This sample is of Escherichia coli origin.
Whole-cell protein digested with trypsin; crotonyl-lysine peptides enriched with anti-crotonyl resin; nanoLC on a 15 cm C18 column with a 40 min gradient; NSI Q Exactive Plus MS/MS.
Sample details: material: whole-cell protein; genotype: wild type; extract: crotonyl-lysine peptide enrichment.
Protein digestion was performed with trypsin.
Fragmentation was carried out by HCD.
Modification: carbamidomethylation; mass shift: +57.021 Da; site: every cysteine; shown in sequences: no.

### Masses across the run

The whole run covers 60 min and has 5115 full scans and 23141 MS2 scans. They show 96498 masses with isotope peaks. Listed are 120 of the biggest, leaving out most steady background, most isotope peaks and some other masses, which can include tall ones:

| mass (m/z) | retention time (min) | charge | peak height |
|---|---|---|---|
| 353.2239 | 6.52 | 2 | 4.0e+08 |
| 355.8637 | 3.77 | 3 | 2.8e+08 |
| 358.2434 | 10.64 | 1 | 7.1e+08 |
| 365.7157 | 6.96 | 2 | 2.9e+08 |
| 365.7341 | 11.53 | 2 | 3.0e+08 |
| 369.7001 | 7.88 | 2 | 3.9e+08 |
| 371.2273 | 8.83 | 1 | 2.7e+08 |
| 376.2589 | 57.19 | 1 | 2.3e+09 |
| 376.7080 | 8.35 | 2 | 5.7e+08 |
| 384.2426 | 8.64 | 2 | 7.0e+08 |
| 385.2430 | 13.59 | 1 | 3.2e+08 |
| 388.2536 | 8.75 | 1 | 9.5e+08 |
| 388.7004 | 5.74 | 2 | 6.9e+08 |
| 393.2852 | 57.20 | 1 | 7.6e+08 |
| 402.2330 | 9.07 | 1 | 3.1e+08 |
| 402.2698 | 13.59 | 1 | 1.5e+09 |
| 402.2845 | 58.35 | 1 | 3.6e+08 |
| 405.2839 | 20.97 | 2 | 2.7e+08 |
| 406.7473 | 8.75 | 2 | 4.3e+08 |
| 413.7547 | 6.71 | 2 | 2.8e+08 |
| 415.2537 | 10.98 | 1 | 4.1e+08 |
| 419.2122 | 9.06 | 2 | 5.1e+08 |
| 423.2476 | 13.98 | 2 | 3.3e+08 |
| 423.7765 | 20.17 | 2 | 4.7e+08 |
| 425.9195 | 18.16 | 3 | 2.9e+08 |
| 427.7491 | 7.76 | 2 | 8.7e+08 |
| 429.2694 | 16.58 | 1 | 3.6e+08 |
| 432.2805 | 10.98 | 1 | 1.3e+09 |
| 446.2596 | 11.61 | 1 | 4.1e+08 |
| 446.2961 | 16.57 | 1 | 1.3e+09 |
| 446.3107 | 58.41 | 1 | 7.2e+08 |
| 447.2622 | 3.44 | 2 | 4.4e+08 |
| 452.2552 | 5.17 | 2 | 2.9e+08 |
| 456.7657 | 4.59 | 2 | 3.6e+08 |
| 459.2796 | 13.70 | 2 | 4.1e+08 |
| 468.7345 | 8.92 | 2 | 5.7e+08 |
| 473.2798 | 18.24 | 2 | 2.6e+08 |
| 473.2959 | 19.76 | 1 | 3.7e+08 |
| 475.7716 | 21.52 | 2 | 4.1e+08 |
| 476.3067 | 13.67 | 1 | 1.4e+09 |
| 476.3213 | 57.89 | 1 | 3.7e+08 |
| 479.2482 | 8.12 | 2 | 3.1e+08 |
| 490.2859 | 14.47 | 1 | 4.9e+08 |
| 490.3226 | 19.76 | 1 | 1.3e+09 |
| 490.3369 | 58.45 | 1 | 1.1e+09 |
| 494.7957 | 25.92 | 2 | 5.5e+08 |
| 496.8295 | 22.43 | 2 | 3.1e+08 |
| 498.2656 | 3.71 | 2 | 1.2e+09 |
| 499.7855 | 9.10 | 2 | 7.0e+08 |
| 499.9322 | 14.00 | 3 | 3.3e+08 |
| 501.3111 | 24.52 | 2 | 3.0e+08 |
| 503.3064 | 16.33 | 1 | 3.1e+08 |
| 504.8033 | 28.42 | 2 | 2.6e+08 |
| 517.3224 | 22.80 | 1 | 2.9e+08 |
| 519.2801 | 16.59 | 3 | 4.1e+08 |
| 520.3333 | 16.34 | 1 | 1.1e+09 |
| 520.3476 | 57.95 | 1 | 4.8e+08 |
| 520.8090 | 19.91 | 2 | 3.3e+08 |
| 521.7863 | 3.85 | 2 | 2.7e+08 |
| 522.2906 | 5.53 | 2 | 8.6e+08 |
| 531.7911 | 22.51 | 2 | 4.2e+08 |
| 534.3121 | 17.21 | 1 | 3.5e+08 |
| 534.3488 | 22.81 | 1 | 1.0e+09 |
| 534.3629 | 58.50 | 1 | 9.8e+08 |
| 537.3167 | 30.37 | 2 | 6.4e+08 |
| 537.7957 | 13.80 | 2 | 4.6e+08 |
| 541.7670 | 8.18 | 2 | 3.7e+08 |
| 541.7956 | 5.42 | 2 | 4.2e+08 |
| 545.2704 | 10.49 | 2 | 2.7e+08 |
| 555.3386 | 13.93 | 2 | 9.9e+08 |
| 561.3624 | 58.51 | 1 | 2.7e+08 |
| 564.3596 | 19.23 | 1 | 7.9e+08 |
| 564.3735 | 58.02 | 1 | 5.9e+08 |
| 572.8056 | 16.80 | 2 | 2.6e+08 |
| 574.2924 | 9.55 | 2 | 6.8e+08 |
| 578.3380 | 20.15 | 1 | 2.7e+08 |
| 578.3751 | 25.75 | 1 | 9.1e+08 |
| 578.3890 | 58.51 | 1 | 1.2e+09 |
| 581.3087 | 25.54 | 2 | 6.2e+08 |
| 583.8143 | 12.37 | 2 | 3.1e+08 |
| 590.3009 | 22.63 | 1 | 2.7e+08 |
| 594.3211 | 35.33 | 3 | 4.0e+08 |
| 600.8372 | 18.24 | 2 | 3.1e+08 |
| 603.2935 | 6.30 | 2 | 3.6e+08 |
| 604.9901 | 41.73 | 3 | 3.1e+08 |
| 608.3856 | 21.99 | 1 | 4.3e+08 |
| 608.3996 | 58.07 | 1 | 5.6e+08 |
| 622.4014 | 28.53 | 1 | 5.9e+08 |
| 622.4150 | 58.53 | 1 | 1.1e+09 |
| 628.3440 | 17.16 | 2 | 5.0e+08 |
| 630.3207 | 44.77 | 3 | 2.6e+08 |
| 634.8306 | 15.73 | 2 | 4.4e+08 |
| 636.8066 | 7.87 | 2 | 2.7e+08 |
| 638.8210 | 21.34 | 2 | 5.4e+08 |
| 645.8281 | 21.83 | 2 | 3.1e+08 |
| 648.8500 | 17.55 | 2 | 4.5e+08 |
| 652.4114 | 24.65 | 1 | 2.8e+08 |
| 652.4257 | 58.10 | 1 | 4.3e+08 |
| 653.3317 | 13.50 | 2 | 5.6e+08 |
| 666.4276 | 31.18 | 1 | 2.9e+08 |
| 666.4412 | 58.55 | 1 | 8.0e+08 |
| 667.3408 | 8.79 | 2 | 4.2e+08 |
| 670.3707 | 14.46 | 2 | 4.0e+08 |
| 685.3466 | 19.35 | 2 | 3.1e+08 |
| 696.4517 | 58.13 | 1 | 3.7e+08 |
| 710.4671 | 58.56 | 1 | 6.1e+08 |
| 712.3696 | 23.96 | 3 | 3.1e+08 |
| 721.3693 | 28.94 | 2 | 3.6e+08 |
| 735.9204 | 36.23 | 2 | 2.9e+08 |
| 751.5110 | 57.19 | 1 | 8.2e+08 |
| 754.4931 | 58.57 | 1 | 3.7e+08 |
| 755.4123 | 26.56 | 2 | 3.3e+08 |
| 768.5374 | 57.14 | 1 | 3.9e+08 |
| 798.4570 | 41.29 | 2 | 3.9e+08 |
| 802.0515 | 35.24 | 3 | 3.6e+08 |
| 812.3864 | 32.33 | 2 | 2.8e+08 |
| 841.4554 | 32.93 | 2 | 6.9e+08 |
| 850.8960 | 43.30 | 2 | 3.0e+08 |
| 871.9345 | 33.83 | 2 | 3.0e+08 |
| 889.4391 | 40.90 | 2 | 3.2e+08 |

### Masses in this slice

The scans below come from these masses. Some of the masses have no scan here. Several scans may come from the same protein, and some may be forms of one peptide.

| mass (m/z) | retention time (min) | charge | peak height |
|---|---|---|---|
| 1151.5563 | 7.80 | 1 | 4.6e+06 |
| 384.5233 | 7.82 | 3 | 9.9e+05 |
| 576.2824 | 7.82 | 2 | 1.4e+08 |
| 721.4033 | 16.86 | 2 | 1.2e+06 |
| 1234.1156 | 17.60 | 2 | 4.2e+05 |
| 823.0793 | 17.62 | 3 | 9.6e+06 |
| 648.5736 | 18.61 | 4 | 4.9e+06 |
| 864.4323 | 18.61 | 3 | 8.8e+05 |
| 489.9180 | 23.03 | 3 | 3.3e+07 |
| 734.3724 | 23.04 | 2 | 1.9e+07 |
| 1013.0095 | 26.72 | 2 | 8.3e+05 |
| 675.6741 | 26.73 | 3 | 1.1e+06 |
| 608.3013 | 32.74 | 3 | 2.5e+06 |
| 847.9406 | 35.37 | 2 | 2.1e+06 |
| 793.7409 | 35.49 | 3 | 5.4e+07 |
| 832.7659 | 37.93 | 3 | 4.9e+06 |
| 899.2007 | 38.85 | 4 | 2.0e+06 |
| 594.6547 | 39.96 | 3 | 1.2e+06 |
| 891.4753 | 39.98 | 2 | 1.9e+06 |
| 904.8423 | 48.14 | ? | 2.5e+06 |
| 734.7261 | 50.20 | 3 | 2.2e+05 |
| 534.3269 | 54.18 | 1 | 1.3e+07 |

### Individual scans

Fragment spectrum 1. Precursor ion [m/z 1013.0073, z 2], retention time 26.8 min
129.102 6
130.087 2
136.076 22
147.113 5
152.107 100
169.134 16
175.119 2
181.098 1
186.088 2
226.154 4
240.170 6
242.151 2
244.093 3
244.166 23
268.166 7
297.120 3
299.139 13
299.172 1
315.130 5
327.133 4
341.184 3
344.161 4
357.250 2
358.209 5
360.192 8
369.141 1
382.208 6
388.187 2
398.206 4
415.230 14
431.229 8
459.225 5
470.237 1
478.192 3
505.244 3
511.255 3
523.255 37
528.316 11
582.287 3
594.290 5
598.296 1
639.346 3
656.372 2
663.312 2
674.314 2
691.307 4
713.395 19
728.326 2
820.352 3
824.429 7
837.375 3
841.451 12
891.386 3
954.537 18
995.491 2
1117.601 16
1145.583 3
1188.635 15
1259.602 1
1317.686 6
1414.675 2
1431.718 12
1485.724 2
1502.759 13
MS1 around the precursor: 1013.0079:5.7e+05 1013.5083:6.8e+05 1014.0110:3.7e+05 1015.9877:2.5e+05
Hits:
#1 YYK[+68.0262]ANEAYLQGQLGNPK - 0.90
Peak annotations:
b3 523.255
y2 244.166
imm. Y 136.076
y7 713.395
y9 954.537
y10 1117.601
y11 1188.635
y4 415.230
y14 1502.759
a2 299.139
y13 1431.718
y8 841.451
y5 528.316
internal YK[+68.0262]A 431.229
internal YK[+68.0262] 360.192
internal K[+68.0262]A 268.166
y8-NH3 824.429
internal K[+68.0262]AN 382.208
y1-H2O 129.102
internal K[+68.0262]A-CO 240.170
y12 1317.686
y3 358.209
b4 594.290
internal ANE 315.130
y1 147.113
y4-NH3 398.206
y2-H2O 226.154
b2 327.133
b5-NH3 691.307
b6-NH3 820.352
y6-NH3 639.346
internal ANE-H2O 297.120
b7-NH3 891.386
y3-NH3 341.184
internal NE 244.093
b6 837.375
internal K[+68.0262]ANE 511.255
b3-H2O 505.244
internal NEAY 478.192
internal AN 186.088
y6 656.372
y1-NH3 130.087
y14-NH3 1485.724
internal LQ 242.151
internal LQG 299.172

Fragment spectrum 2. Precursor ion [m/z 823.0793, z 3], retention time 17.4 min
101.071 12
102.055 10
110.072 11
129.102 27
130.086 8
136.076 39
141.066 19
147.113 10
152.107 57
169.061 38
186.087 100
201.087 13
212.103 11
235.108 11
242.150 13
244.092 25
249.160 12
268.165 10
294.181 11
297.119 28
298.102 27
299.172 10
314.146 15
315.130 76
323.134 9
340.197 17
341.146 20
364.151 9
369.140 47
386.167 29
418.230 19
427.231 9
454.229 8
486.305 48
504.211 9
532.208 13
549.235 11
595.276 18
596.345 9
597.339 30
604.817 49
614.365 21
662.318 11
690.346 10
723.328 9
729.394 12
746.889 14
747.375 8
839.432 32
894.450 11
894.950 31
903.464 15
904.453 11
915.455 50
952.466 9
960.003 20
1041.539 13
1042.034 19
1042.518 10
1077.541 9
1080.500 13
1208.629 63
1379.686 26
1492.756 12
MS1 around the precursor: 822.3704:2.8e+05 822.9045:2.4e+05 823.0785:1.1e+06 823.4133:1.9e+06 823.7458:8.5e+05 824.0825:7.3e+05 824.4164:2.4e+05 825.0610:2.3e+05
Hits:
#1 ANEAYLQGQLGNPK[+68.0262]GEDQPNKK - 0.99
Peak annotations:
b2 186.087
b3 315.130
y10 1208.629
y8 915.455
y10²⁺ 604.817
y4 486.305
b4-NH3 369.140
imm. Y 136.076
b2-NH3 169.061
y15²⁺ 839.432
y16-NH3²⁺ 894.950
y5-NH3 597.339
b4 386.167
b3-H2O 297.119
b3-NH3 298.102
y1-H2O 129.102
y12 1379.686
internal NE 244.092
y5 614.365
internal DQP 341.146
y17²⁺ 960.003
y18²⁺+i 1042.034
internal PK[+68.0262]GED 595.276
internal PNK 340.197
internal QGQ 314.146
y16²⁺ 903.464
y13²⁺ 746.889
y18²⁺ 1041.539
internal LQ 242.150
internal EA 201.087
b5-NH3 532.208
y6 729.394
imm. Q 101.071
y13 1492.756
b5 549.235
internal NP 212.103
internal PK[+68.0262] 294.181
b6 662.318
y16-H2O²⁺ 894.450
internal AY 235.108
y5-NH3²⁺ 299.172
imm. E 102.055
y1 147.113
y12²⁺ 690.346
internal EAY 364.151
internal PK[+68.0262]GEDQ 723.328
internal LQGQ 427.231
y1-NH3 130.086

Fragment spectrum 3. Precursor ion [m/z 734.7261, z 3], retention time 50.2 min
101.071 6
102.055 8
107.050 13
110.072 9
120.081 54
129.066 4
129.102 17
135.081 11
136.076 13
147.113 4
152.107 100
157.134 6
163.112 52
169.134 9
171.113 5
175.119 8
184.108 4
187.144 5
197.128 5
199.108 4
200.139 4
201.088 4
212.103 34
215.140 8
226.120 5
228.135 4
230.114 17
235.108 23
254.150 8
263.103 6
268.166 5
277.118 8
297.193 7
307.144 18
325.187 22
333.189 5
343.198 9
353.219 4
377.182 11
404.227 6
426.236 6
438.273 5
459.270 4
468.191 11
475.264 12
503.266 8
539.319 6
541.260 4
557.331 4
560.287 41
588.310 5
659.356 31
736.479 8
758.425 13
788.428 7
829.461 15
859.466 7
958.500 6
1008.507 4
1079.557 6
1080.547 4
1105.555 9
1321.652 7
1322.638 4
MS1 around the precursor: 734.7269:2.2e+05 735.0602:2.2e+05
Hits:
#1 GATLLTPNLSEFEAVVGK[+68.0262]CK - 0.90
Peak annotations:
imm. F 120.081
y4 560.287
b3-H2O 212.103
y5 659.356
b4-H2O 325.187
y2 307.144
y1-H2O 129.102
b3 230.114
y7 829.461
y6 758.425
b4 343.198
internal GK[+68.0262] 254.150
imm. E 102.055
y3 503.266
internal TL 215.140
internal EF 277.118
y11 1321.652
b6-H2O 539.319
internal LTPN 426.236
a2 101.071
y8 958.500
internal AV 171.113
internal TL-CO 187.144
b5-H2O 438.273
internal TL-H2O 197.128
internal NL 228.135
b2 129.066
internal NL-CO 200.139
internal PNLSE 541.260
y1 147.113
internal TP 199.108
b6 557.331
internal VGK[+68.0262] 353.219
internal EA 201.088

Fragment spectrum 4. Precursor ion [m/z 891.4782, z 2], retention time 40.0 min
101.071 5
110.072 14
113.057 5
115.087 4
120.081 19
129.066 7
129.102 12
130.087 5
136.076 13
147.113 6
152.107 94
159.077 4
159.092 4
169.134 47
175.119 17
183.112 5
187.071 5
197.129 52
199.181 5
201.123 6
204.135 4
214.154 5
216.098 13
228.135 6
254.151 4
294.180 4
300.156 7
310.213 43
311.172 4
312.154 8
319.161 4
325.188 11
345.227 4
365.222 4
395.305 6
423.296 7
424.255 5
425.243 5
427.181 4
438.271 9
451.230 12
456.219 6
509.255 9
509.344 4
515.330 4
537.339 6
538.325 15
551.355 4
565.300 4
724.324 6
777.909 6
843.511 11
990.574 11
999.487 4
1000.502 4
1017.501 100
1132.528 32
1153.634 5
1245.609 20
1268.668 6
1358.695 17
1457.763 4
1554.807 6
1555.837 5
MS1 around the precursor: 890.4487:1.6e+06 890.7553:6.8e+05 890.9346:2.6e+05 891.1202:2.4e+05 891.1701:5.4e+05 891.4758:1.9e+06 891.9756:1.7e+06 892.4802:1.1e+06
Hits:
#1 AGVPVLIDPK[+68.0262]GTDFER - 0.99
Peak annotations:
y8 1017.501
internal PVL 310.213
y9 1132.528
y10 1245.609
imm. F 120.081
y1 175.119
y11 1358.695
internal PVLID 538.325
y3 451.230
b4 325.188
y8²⁺ 509.255
internal PVLI 423.296
b2 129.066
y13 1554.807
y13²⁺ 777.909
y6 724.324
b3 228.135
b6 537.339
b5 424.255
a2 101.071
internal GVP 254.151
a6 509.344
y8-H2O 999.487
y12 1457.763

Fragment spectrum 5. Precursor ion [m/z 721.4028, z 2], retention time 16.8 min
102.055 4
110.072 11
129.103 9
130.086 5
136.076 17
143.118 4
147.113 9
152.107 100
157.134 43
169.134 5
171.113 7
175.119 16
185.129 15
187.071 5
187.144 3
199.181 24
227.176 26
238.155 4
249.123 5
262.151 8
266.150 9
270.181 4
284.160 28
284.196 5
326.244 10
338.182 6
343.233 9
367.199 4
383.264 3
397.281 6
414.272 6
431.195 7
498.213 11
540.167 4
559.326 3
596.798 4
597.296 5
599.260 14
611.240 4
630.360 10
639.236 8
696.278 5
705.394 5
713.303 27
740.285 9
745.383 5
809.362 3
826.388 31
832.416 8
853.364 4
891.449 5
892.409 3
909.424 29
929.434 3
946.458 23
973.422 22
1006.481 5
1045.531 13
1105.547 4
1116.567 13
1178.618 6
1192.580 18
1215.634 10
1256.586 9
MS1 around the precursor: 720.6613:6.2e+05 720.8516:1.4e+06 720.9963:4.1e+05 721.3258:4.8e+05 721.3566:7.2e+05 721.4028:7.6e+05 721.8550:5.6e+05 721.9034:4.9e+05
Hits:
#1 LIVAVNSDASTK[+68.0262]R - 0.99
Peak annotations:
b2 227.176
a2 199.181
y8 946.458
y1 175.119
y9 1045.531
y10 1116.567
y11 1215.634
b3 326.244
y5 630.360
y7 832.416
b4 397.281
internal IVA 284.196
y6 745.383
internal VAV 270.181
y4 559.326
internal IVAV 383.264
y8-NH3 929.434

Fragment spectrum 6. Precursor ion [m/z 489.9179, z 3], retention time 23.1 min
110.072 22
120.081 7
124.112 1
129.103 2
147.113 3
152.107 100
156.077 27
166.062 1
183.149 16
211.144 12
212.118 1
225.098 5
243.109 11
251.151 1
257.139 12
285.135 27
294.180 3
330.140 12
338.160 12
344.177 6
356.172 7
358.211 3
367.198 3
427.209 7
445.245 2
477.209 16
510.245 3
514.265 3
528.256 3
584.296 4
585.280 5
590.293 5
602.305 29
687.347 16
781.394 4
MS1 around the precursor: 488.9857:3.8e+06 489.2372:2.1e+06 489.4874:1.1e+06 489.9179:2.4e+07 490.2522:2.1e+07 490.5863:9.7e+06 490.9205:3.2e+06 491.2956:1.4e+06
Hits:
#1 HFAATGK[+68.0262]PLFSSH - 0.90
Peak annotations:
b2 285.135
y1 156.077
imm. H 110.072
internal PL-CO 183.149
y6 687.347
y4 477.209
internal PL 211.144
a2 257.139
b3-H2O 338.160
y3 330.140
y2 243.109
b3 356.172
imm. F 120.081
b4 427.209
y6²⁺ 344.177
y2-H2O 225.098
y5 590.293
b6 585.280
b7 781.394
b5-H2O 510.245
internal PLF 358.211
b5 528.256
internal K[+68.0262]P 294.180
internal PLFS 445.245

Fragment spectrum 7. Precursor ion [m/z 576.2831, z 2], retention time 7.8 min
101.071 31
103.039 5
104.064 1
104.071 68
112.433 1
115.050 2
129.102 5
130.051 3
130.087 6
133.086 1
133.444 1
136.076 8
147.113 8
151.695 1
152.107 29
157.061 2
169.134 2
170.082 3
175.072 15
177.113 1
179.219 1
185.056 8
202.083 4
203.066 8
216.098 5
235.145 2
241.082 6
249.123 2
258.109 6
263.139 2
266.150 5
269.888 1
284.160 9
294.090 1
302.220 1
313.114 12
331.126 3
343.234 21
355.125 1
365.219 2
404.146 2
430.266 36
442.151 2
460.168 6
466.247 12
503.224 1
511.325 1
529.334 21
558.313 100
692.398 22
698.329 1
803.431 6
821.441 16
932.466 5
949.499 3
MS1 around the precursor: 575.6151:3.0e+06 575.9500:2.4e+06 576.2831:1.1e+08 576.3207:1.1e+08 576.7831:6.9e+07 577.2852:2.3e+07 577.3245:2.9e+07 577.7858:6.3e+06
Hits:
#1 DSQEYVSK[+68.0262]K - 0.99
Peak annotations:
y3 430.266
imm. Q 101.071
y5 692.398
y4 529.334
y2 343.234
y6 821.441
a2 175.072
y7-H2O²⁺ 466.247
b3-H2O 313.114
internal SK[+68.0262] 284.160
b2-H2O 185.056
imm. Y 136.076
y1 147.113
b2 203.066
internal QE 258.109
b4 460.168
y1-NH3 130.087
y6-H2O 803.431
y7-NH3 932.466
internal SK[+68.0262]-H2O 266.150
internal SQ 216.098
y1-H2O 129.102
b3 331.126
y7 949.499
internal YV 263.139
internal YV-CO 235.145
y4-H2O 511.325

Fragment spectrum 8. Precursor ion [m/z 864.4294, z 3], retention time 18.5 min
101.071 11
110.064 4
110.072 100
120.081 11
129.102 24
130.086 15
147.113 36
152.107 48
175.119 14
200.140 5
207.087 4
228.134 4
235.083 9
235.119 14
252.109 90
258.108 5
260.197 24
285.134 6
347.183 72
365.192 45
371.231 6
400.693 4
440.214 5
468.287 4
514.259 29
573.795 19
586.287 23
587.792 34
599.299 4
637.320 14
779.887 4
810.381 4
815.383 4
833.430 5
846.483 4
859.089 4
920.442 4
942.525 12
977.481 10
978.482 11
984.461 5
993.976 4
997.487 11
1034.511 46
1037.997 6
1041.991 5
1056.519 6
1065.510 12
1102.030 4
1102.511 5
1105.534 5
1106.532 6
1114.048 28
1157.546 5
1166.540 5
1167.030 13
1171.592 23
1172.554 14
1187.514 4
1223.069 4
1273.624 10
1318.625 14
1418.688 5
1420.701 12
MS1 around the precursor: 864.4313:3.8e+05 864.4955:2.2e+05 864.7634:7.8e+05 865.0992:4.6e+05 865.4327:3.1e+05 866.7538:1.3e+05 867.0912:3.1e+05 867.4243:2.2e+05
Hits:
#1 HNLPHNSLNFVFHGGSGSTAQEIK - 0.99
Peak annotations:
imm. H 110.072
b2 252.109
b3-H2O 347.183
y11 1034.511
b3 365.192
y1 147.113
b10²⁺ 587.792
b9²⁺ 514.259
y21²⁺ 1114.048
y2 260.197
y1-H2O 129.102
y12 1171.592
y12²⁺ 586.287
y1-NH3 130.086
b11²⁺ 637.320
y13 1318.625
internal PH 235.119
y20²⁺ 1065.510
b12 1420.701
imm. F 120.081
y10+i 978.482
imm. Q 101.071
b11 1273.624
y10 977.481
b2-NH3 235.083
internal FH 285.134
b20²⁺ 1037.997
y3-H2O 371.231
y20-H2O²⁺ 1056.519
y8 833.430
b10-NH3 1157.546
internal QE 258.108
y21-NH3²⁺ 1105.534
b22²⁺ 1166.540
internal NL-CO 200.140
b21²⁺ 1102.030
internal NL 228.134
b5 599.299
b7²⁺ 400.693
b19-NH3²⁺ 993.976
b23²⁺ 1223.069

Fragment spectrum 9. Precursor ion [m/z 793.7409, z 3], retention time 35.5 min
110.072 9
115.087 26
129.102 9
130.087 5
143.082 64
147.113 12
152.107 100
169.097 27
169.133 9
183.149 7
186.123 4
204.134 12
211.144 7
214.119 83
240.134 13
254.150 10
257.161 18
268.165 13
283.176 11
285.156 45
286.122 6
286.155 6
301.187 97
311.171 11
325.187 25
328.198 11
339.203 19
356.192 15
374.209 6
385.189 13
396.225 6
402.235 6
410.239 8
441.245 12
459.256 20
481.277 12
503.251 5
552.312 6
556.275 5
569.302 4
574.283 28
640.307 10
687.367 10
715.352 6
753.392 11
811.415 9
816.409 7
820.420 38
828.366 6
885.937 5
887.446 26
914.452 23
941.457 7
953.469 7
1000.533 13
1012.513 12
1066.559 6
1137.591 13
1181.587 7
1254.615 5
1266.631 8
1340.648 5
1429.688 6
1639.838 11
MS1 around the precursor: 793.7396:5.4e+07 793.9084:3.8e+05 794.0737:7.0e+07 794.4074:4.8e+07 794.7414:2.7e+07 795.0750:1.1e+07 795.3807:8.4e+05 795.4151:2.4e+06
Hits: unassigned

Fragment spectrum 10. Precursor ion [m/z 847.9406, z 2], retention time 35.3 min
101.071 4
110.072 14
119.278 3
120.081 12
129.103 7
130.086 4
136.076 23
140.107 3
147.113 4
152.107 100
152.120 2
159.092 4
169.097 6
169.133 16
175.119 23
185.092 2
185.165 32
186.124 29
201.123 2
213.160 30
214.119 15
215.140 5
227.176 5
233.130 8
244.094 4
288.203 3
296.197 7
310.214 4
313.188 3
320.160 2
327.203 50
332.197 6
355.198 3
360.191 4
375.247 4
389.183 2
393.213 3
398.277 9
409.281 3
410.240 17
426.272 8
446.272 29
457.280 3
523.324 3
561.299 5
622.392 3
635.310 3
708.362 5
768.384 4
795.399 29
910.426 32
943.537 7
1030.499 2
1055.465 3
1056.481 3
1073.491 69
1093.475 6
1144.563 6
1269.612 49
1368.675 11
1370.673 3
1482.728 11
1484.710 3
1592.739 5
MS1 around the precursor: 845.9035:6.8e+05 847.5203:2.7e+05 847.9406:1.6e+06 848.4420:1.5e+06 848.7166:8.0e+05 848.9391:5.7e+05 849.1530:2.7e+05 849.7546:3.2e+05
Hits:
#1 LVNVK[+68.0262]YDSFDSALR - 0.99
Peak annotations:
y9 1073.491
b3 327.203
y10 1269.612
a2 185.165
y8 910.426
b2 213.160
y7 795.399
internal VN-CO 186.124
y4 446.272
imm. Y 136.076
y1 175.119
internal NVK[+68.0262] 410.240
internal VN 214.119
imm. F 120.081
y12 1482.728
y11 1368.675
a4 398.277
b4 426.272
internal VK[+68.0262] 296.197
internal K[+68.0262]Y-CO 332.197
y6 708.362
y5 561.299
internal K[+68.0262]Y 360.191
b5 622.392
y10²⁺ 635.310
y2 288.203
internal VNV 313.188

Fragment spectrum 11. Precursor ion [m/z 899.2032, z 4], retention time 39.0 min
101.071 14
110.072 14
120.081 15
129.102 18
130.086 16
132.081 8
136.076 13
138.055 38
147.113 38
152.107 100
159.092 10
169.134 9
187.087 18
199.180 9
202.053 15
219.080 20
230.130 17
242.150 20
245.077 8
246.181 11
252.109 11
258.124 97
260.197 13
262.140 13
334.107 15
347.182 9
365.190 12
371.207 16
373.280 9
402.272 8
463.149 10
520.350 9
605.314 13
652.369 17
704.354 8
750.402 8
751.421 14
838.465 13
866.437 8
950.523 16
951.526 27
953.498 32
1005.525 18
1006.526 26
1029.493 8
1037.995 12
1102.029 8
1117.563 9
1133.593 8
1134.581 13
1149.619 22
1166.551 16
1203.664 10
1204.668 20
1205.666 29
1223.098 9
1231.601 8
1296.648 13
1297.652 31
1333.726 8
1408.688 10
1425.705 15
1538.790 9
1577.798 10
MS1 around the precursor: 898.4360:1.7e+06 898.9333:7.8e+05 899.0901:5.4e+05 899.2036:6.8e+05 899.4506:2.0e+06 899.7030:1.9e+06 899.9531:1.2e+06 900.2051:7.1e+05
Relative to scan 8, the neutral mass is about 1002.52 Da heavier. Recurring here: that scan's b2, b3, b20²⁺, b21²⁺, b22²⁺ and y1.
Hits:
#1 HNLPHNSLNFVFHGGSGSTAQEIK[+68.0262]DSVSYGVVK - 0.90
Peak annotations:
y1 147.113
y9 953.498
y10 1149.619
y1-H2O 129.102
y6 652.369
y1-NH3 130.086
b22²⁺ 1166.551
imm. F 120.081
imm. H 110.072
imm. Q 101.071
imm. Y 136.076
y8 838.465
b20²⁺ 1037.995
b3 365.190
b2 252.109
y2 246.181
b3-H2O 347.182
b23²⁺ 1223.098
y4 402.272
b21²⁺ 1102.029
b20-NH3²⁺ 1029.493

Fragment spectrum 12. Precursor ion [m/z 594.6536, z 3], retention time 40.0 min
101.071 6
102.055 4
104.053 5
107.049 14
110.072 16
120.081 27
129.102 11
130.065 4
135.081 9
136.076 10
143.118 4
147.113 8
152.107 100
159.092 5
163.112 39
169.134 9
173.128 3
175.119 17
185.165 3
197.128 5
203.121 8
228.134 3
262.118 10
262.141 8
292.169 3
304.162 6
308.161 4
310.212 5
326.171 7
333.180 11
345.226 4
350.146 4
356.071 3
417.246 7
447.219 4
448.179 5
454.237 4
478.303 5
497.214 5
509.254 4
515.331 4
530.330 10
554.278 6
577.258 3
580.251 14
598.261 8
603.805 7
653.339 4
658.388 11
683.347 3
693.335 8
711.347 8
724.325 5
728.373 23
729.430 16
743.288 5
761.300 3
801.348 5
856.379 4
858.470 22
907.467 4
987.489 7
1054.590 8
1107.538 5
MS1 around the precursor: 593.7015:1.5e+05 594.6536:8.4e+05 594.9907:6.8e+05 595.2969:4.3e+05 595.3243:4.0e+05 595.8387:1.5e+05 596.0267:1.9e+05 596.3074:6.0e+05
Same neutral mass as scan 4, at another charge and at about the same time. The peaks in common include scan 4's b3, y1, y6 and y8²⁺.
Hits:
#1 AGVPVLIDPK[+68.0262]GTDFER - 0.90
Peak annotations:
imm. F 120.081
y1 175.119
a2 101.071
y2 304.162
y6 724.325
imm. E 102.055
y8²⁺ 509.254
b3 228.134

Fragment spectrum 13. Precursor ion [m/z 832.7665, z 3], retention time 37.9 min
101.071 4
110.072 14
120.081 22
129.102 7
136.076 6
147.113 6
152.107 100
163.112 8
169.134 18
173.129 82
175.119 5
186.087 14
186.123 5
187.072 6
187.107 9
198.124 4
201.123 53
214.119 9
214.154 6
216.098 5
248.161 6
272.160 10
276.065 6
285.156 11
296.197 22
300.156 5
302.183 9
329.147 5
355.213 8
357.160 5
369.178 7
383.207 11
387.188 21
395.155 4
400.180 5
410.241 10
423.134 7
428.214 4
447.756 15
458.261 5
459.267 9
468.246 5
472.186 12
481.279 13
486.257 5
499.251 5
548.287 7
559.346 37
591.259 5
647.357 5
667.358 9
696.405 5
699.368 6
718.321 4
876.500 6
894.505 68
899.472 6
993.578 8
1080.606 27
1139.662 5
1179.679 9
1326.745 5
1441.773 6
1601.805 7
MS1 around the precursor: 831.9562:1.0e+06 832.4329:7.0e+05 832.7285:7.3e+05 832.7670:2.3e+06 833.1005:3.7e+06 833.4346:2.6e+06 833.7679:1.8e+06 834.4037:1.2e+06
Hits:
#1 SLADVNVK[+68.0262]CDFVSVPTHPTITK - 0.99
Peak annotations:
a2 173.129
y8 894.505
b2 201.123
y5 559.346
y10 1080.606
internal VK[+68.0262] 296.197
imm. F 120.081
b4 387.188
y8²⁺ 447.756
imm. H 110.072
internal K[+68.0262]CD 472.186
internal NVK[+68.0262] 410.241
b3 272.160
y11 1179.679
internal VN 214.119
internal VS 187.107
y9 993.578
internal CDF 423.134
y14 1601.805
y1-H2O 129.102
b4-H2O 369.178
internal CD 276.065
y2 248.161
internal AD 187.072
b7 699.368
y8-H2O 876.500
y15²⁺ 899.472
y13 1441.773
y1 147.113
b5 486.257
internal K[+68.0262]C 357.160
internal DVN 329.147
y12 1326.745
y6 696.405
internal PTHPTI 647.357
internal LAD 300.156
a5 458.261
b5-H2O 468.246
internal VN-CO 186.123
internal DVNV 428.214

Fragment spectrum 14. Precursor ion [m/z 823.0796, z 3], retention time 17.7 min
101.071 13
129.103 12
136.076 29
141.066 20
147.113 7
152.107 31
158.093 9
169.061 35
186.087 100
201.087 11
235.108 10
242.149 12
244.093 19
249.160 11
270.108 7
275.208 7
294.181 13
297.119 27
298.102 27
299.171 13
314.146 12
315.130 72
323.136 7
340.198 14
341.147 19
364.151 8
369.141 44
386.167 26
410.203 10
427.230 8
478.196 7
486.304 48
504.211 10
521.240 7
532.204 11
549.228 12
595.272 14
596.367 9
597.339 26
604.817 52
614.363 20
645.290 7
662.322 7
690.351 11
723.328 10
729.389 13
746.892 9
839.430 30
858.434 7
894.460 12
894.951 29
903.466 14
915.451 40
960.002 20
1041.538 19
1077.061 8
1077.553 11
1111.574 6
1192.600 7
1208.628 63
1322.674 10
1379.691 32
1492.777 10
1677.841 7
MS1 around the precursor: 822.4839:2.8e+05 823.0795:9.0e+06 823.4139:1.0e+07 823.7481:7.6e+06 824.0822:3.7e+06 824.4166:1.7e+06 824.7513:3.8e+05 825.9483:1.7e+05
The same precursor as scan 2 and at about the same time. The peaks in common include scan 2's y12, y12²⁺, y13, y13²⁺, y15²⁺, y16²⁺, y17²⁺ and y18²⁺.
Hits:
#1 ANEAYLQGQLGNPK[+68.0262]GEDQPNKK - 0.99
Peak annotations:
b2 186.087
b3 315.130
y10 1208.628
y10²⁺ 604.817
y4 486.304
b4-NH3 369.141
y8 915.451
b2-NH3 169.061
y12 1379.691
y15²⁺ 839.430
imm. Y 136.076
y16-NH3²⁺ 894.951
b3-H2O 297.119
b3-NH3 298.102
b4 386.167
y5-NH3 597.339
y5 614.363
y17²⁺ 960.002
internal DQP 341.147
internal NE 244.093
y18²⁺ 1041.538
internal PNK 340.198
y16²⁺ 903.466
internal PK[+68.0262]GED 595.272
y5-NH3²⁺ 299.171
imm. Q 101.071
y6 729.389
internal PK[+68.0262] 294.181
internal LQ 242.149
internal QGQ 314.146
y1-H2O 129.103
y16-H2O²⁺ 894.460
b5 549.228
b5-NH3 532.204
internal EA 201.087
y12²⁺ 690.351
internal PK[+68.0262]GEDQ 723.328
internal AY 235.108
y13 1492.777
y11 1322.674
a2 158.093
y13²⁺ 746.892
internal EAY 364.151
y19²⁺ 1077.061
internal LQGQ 427.230
y2 275.208
b6 662.322
b6-NH3 645.290
y7 858.434
a5 521.240
y15 1677.841
y1 147.113
internal NEAY 478.196
y9 1111.574

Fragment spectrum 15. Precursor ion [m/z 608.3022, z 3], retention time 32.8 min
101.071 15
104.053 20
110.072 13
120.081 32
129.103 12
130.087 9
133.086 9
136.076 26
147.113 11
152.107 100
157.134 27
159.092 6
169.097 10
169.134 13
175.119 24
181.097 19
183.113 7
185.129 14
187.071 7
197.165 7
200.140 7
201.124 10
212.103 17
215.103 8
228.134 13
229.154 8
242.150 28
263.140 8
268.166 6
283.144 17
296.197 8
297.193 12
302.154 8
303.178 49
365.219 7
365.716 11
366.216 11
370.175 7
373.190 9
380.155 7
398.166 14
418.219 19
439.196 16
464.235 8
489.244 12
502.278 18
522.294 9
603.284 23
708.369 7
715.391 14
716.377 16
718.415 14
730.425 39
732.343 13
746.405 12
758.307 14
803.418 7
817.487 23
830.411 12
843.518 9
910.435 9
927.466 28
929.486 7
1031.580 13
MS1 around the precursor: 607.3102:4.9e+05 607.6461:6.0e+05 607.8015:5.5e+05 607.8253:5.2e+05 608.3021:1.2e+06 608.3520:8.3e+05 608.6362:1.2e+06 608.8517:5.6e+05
Hits: unknown

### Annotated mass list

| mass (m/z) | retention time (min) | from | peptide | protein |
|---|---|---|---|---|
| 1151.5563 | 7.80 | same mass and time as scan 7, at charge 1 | DSQEYVSK[+68.0262]K | fbaA |
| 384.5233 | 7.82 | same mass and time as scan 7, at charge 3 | DSQEYVSK[+68.0262]K | fbaA |
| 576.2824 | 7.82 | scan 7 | DSQEYVSK[+68.0262]K | fbaA |
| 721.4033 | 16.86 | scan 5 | LIVAVNSDASTK[+68.0262]R | hldE |
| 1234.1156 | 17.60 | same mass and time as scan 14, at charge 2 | ANEAYLQGQLGNPK[+68.0262]GEDQPNKK | fbaA |
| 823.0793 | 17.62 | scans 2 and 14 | ANEAYLQGQLGNPK[+68.0262]GEDQPNKK | fbaA |
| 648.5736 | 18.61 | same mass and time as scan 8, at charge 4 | HNLPHNSLNFVFHGGSGSTAQEIK | fbaA |
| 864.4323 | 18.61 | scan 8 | HNLPHNSLNFVFHGGSGSTAQEIK | fbaA |
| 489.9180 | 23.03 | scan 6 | HFAATGK[+68.0262]PLFSSH | fbaA |
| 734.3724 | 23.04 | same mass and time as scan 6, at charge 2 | HFAATGK[+68.0262]PLFSSH | fbaA |
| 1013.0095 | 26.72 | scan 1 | YYK[+68.0262]ANEAYLQGQLGNPK | fbaA |
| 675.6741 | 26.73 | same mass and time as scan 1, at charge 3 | YYK[+68.0262]ANEAYLQGQLGNPK | fbaA |
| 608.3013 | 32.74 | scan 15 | unassigned | - |
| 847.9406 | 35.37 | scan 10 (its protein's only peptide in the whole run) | LVNVK[+68.0262]YDSFDSALR | ydiJ (rests on one peptide) |
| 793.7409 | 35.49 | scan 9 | unassigned | - |
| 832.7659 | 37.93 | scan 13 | SLADVNVK[+68.0262]CDFVSVPTHPTITK | hldE |
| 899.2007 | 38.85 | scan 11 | HNLPHNSLNFVFHGGSGSTAQEIK[+68.0262]DSVSYGVVK | fbaA |
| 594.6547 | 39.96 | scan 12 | AGVPVLIDPK[+68.0262]GTDFER | hldE |
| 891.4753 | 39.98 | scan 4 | AGVPVLIDPK[+68.0262]GTDFER | hldE |
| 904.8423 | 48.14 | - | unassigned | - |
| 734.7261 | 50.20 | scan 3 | GATLLTPNLSEFEAVVGK[+68.0262]CK | hldE |
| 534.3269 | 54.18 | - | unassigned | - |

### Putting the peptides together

- Scans 1, 2, 6, 7, 8, 11 and 14: 6 peptides of Fructose-bisphosphate aldolase class 2 (fbaA, P0AB72). These scans cover residues 130-142, 244-285 and 303-327 of its 359 residues.
- Scans 3, 4, 5, 12 and 13: 4 peptides of Bifunctional protein HldE (hldE, Q7AAQ7). These scans cover residues 85-106, 170-185, 188-207 and 370-382 of its 477 residues.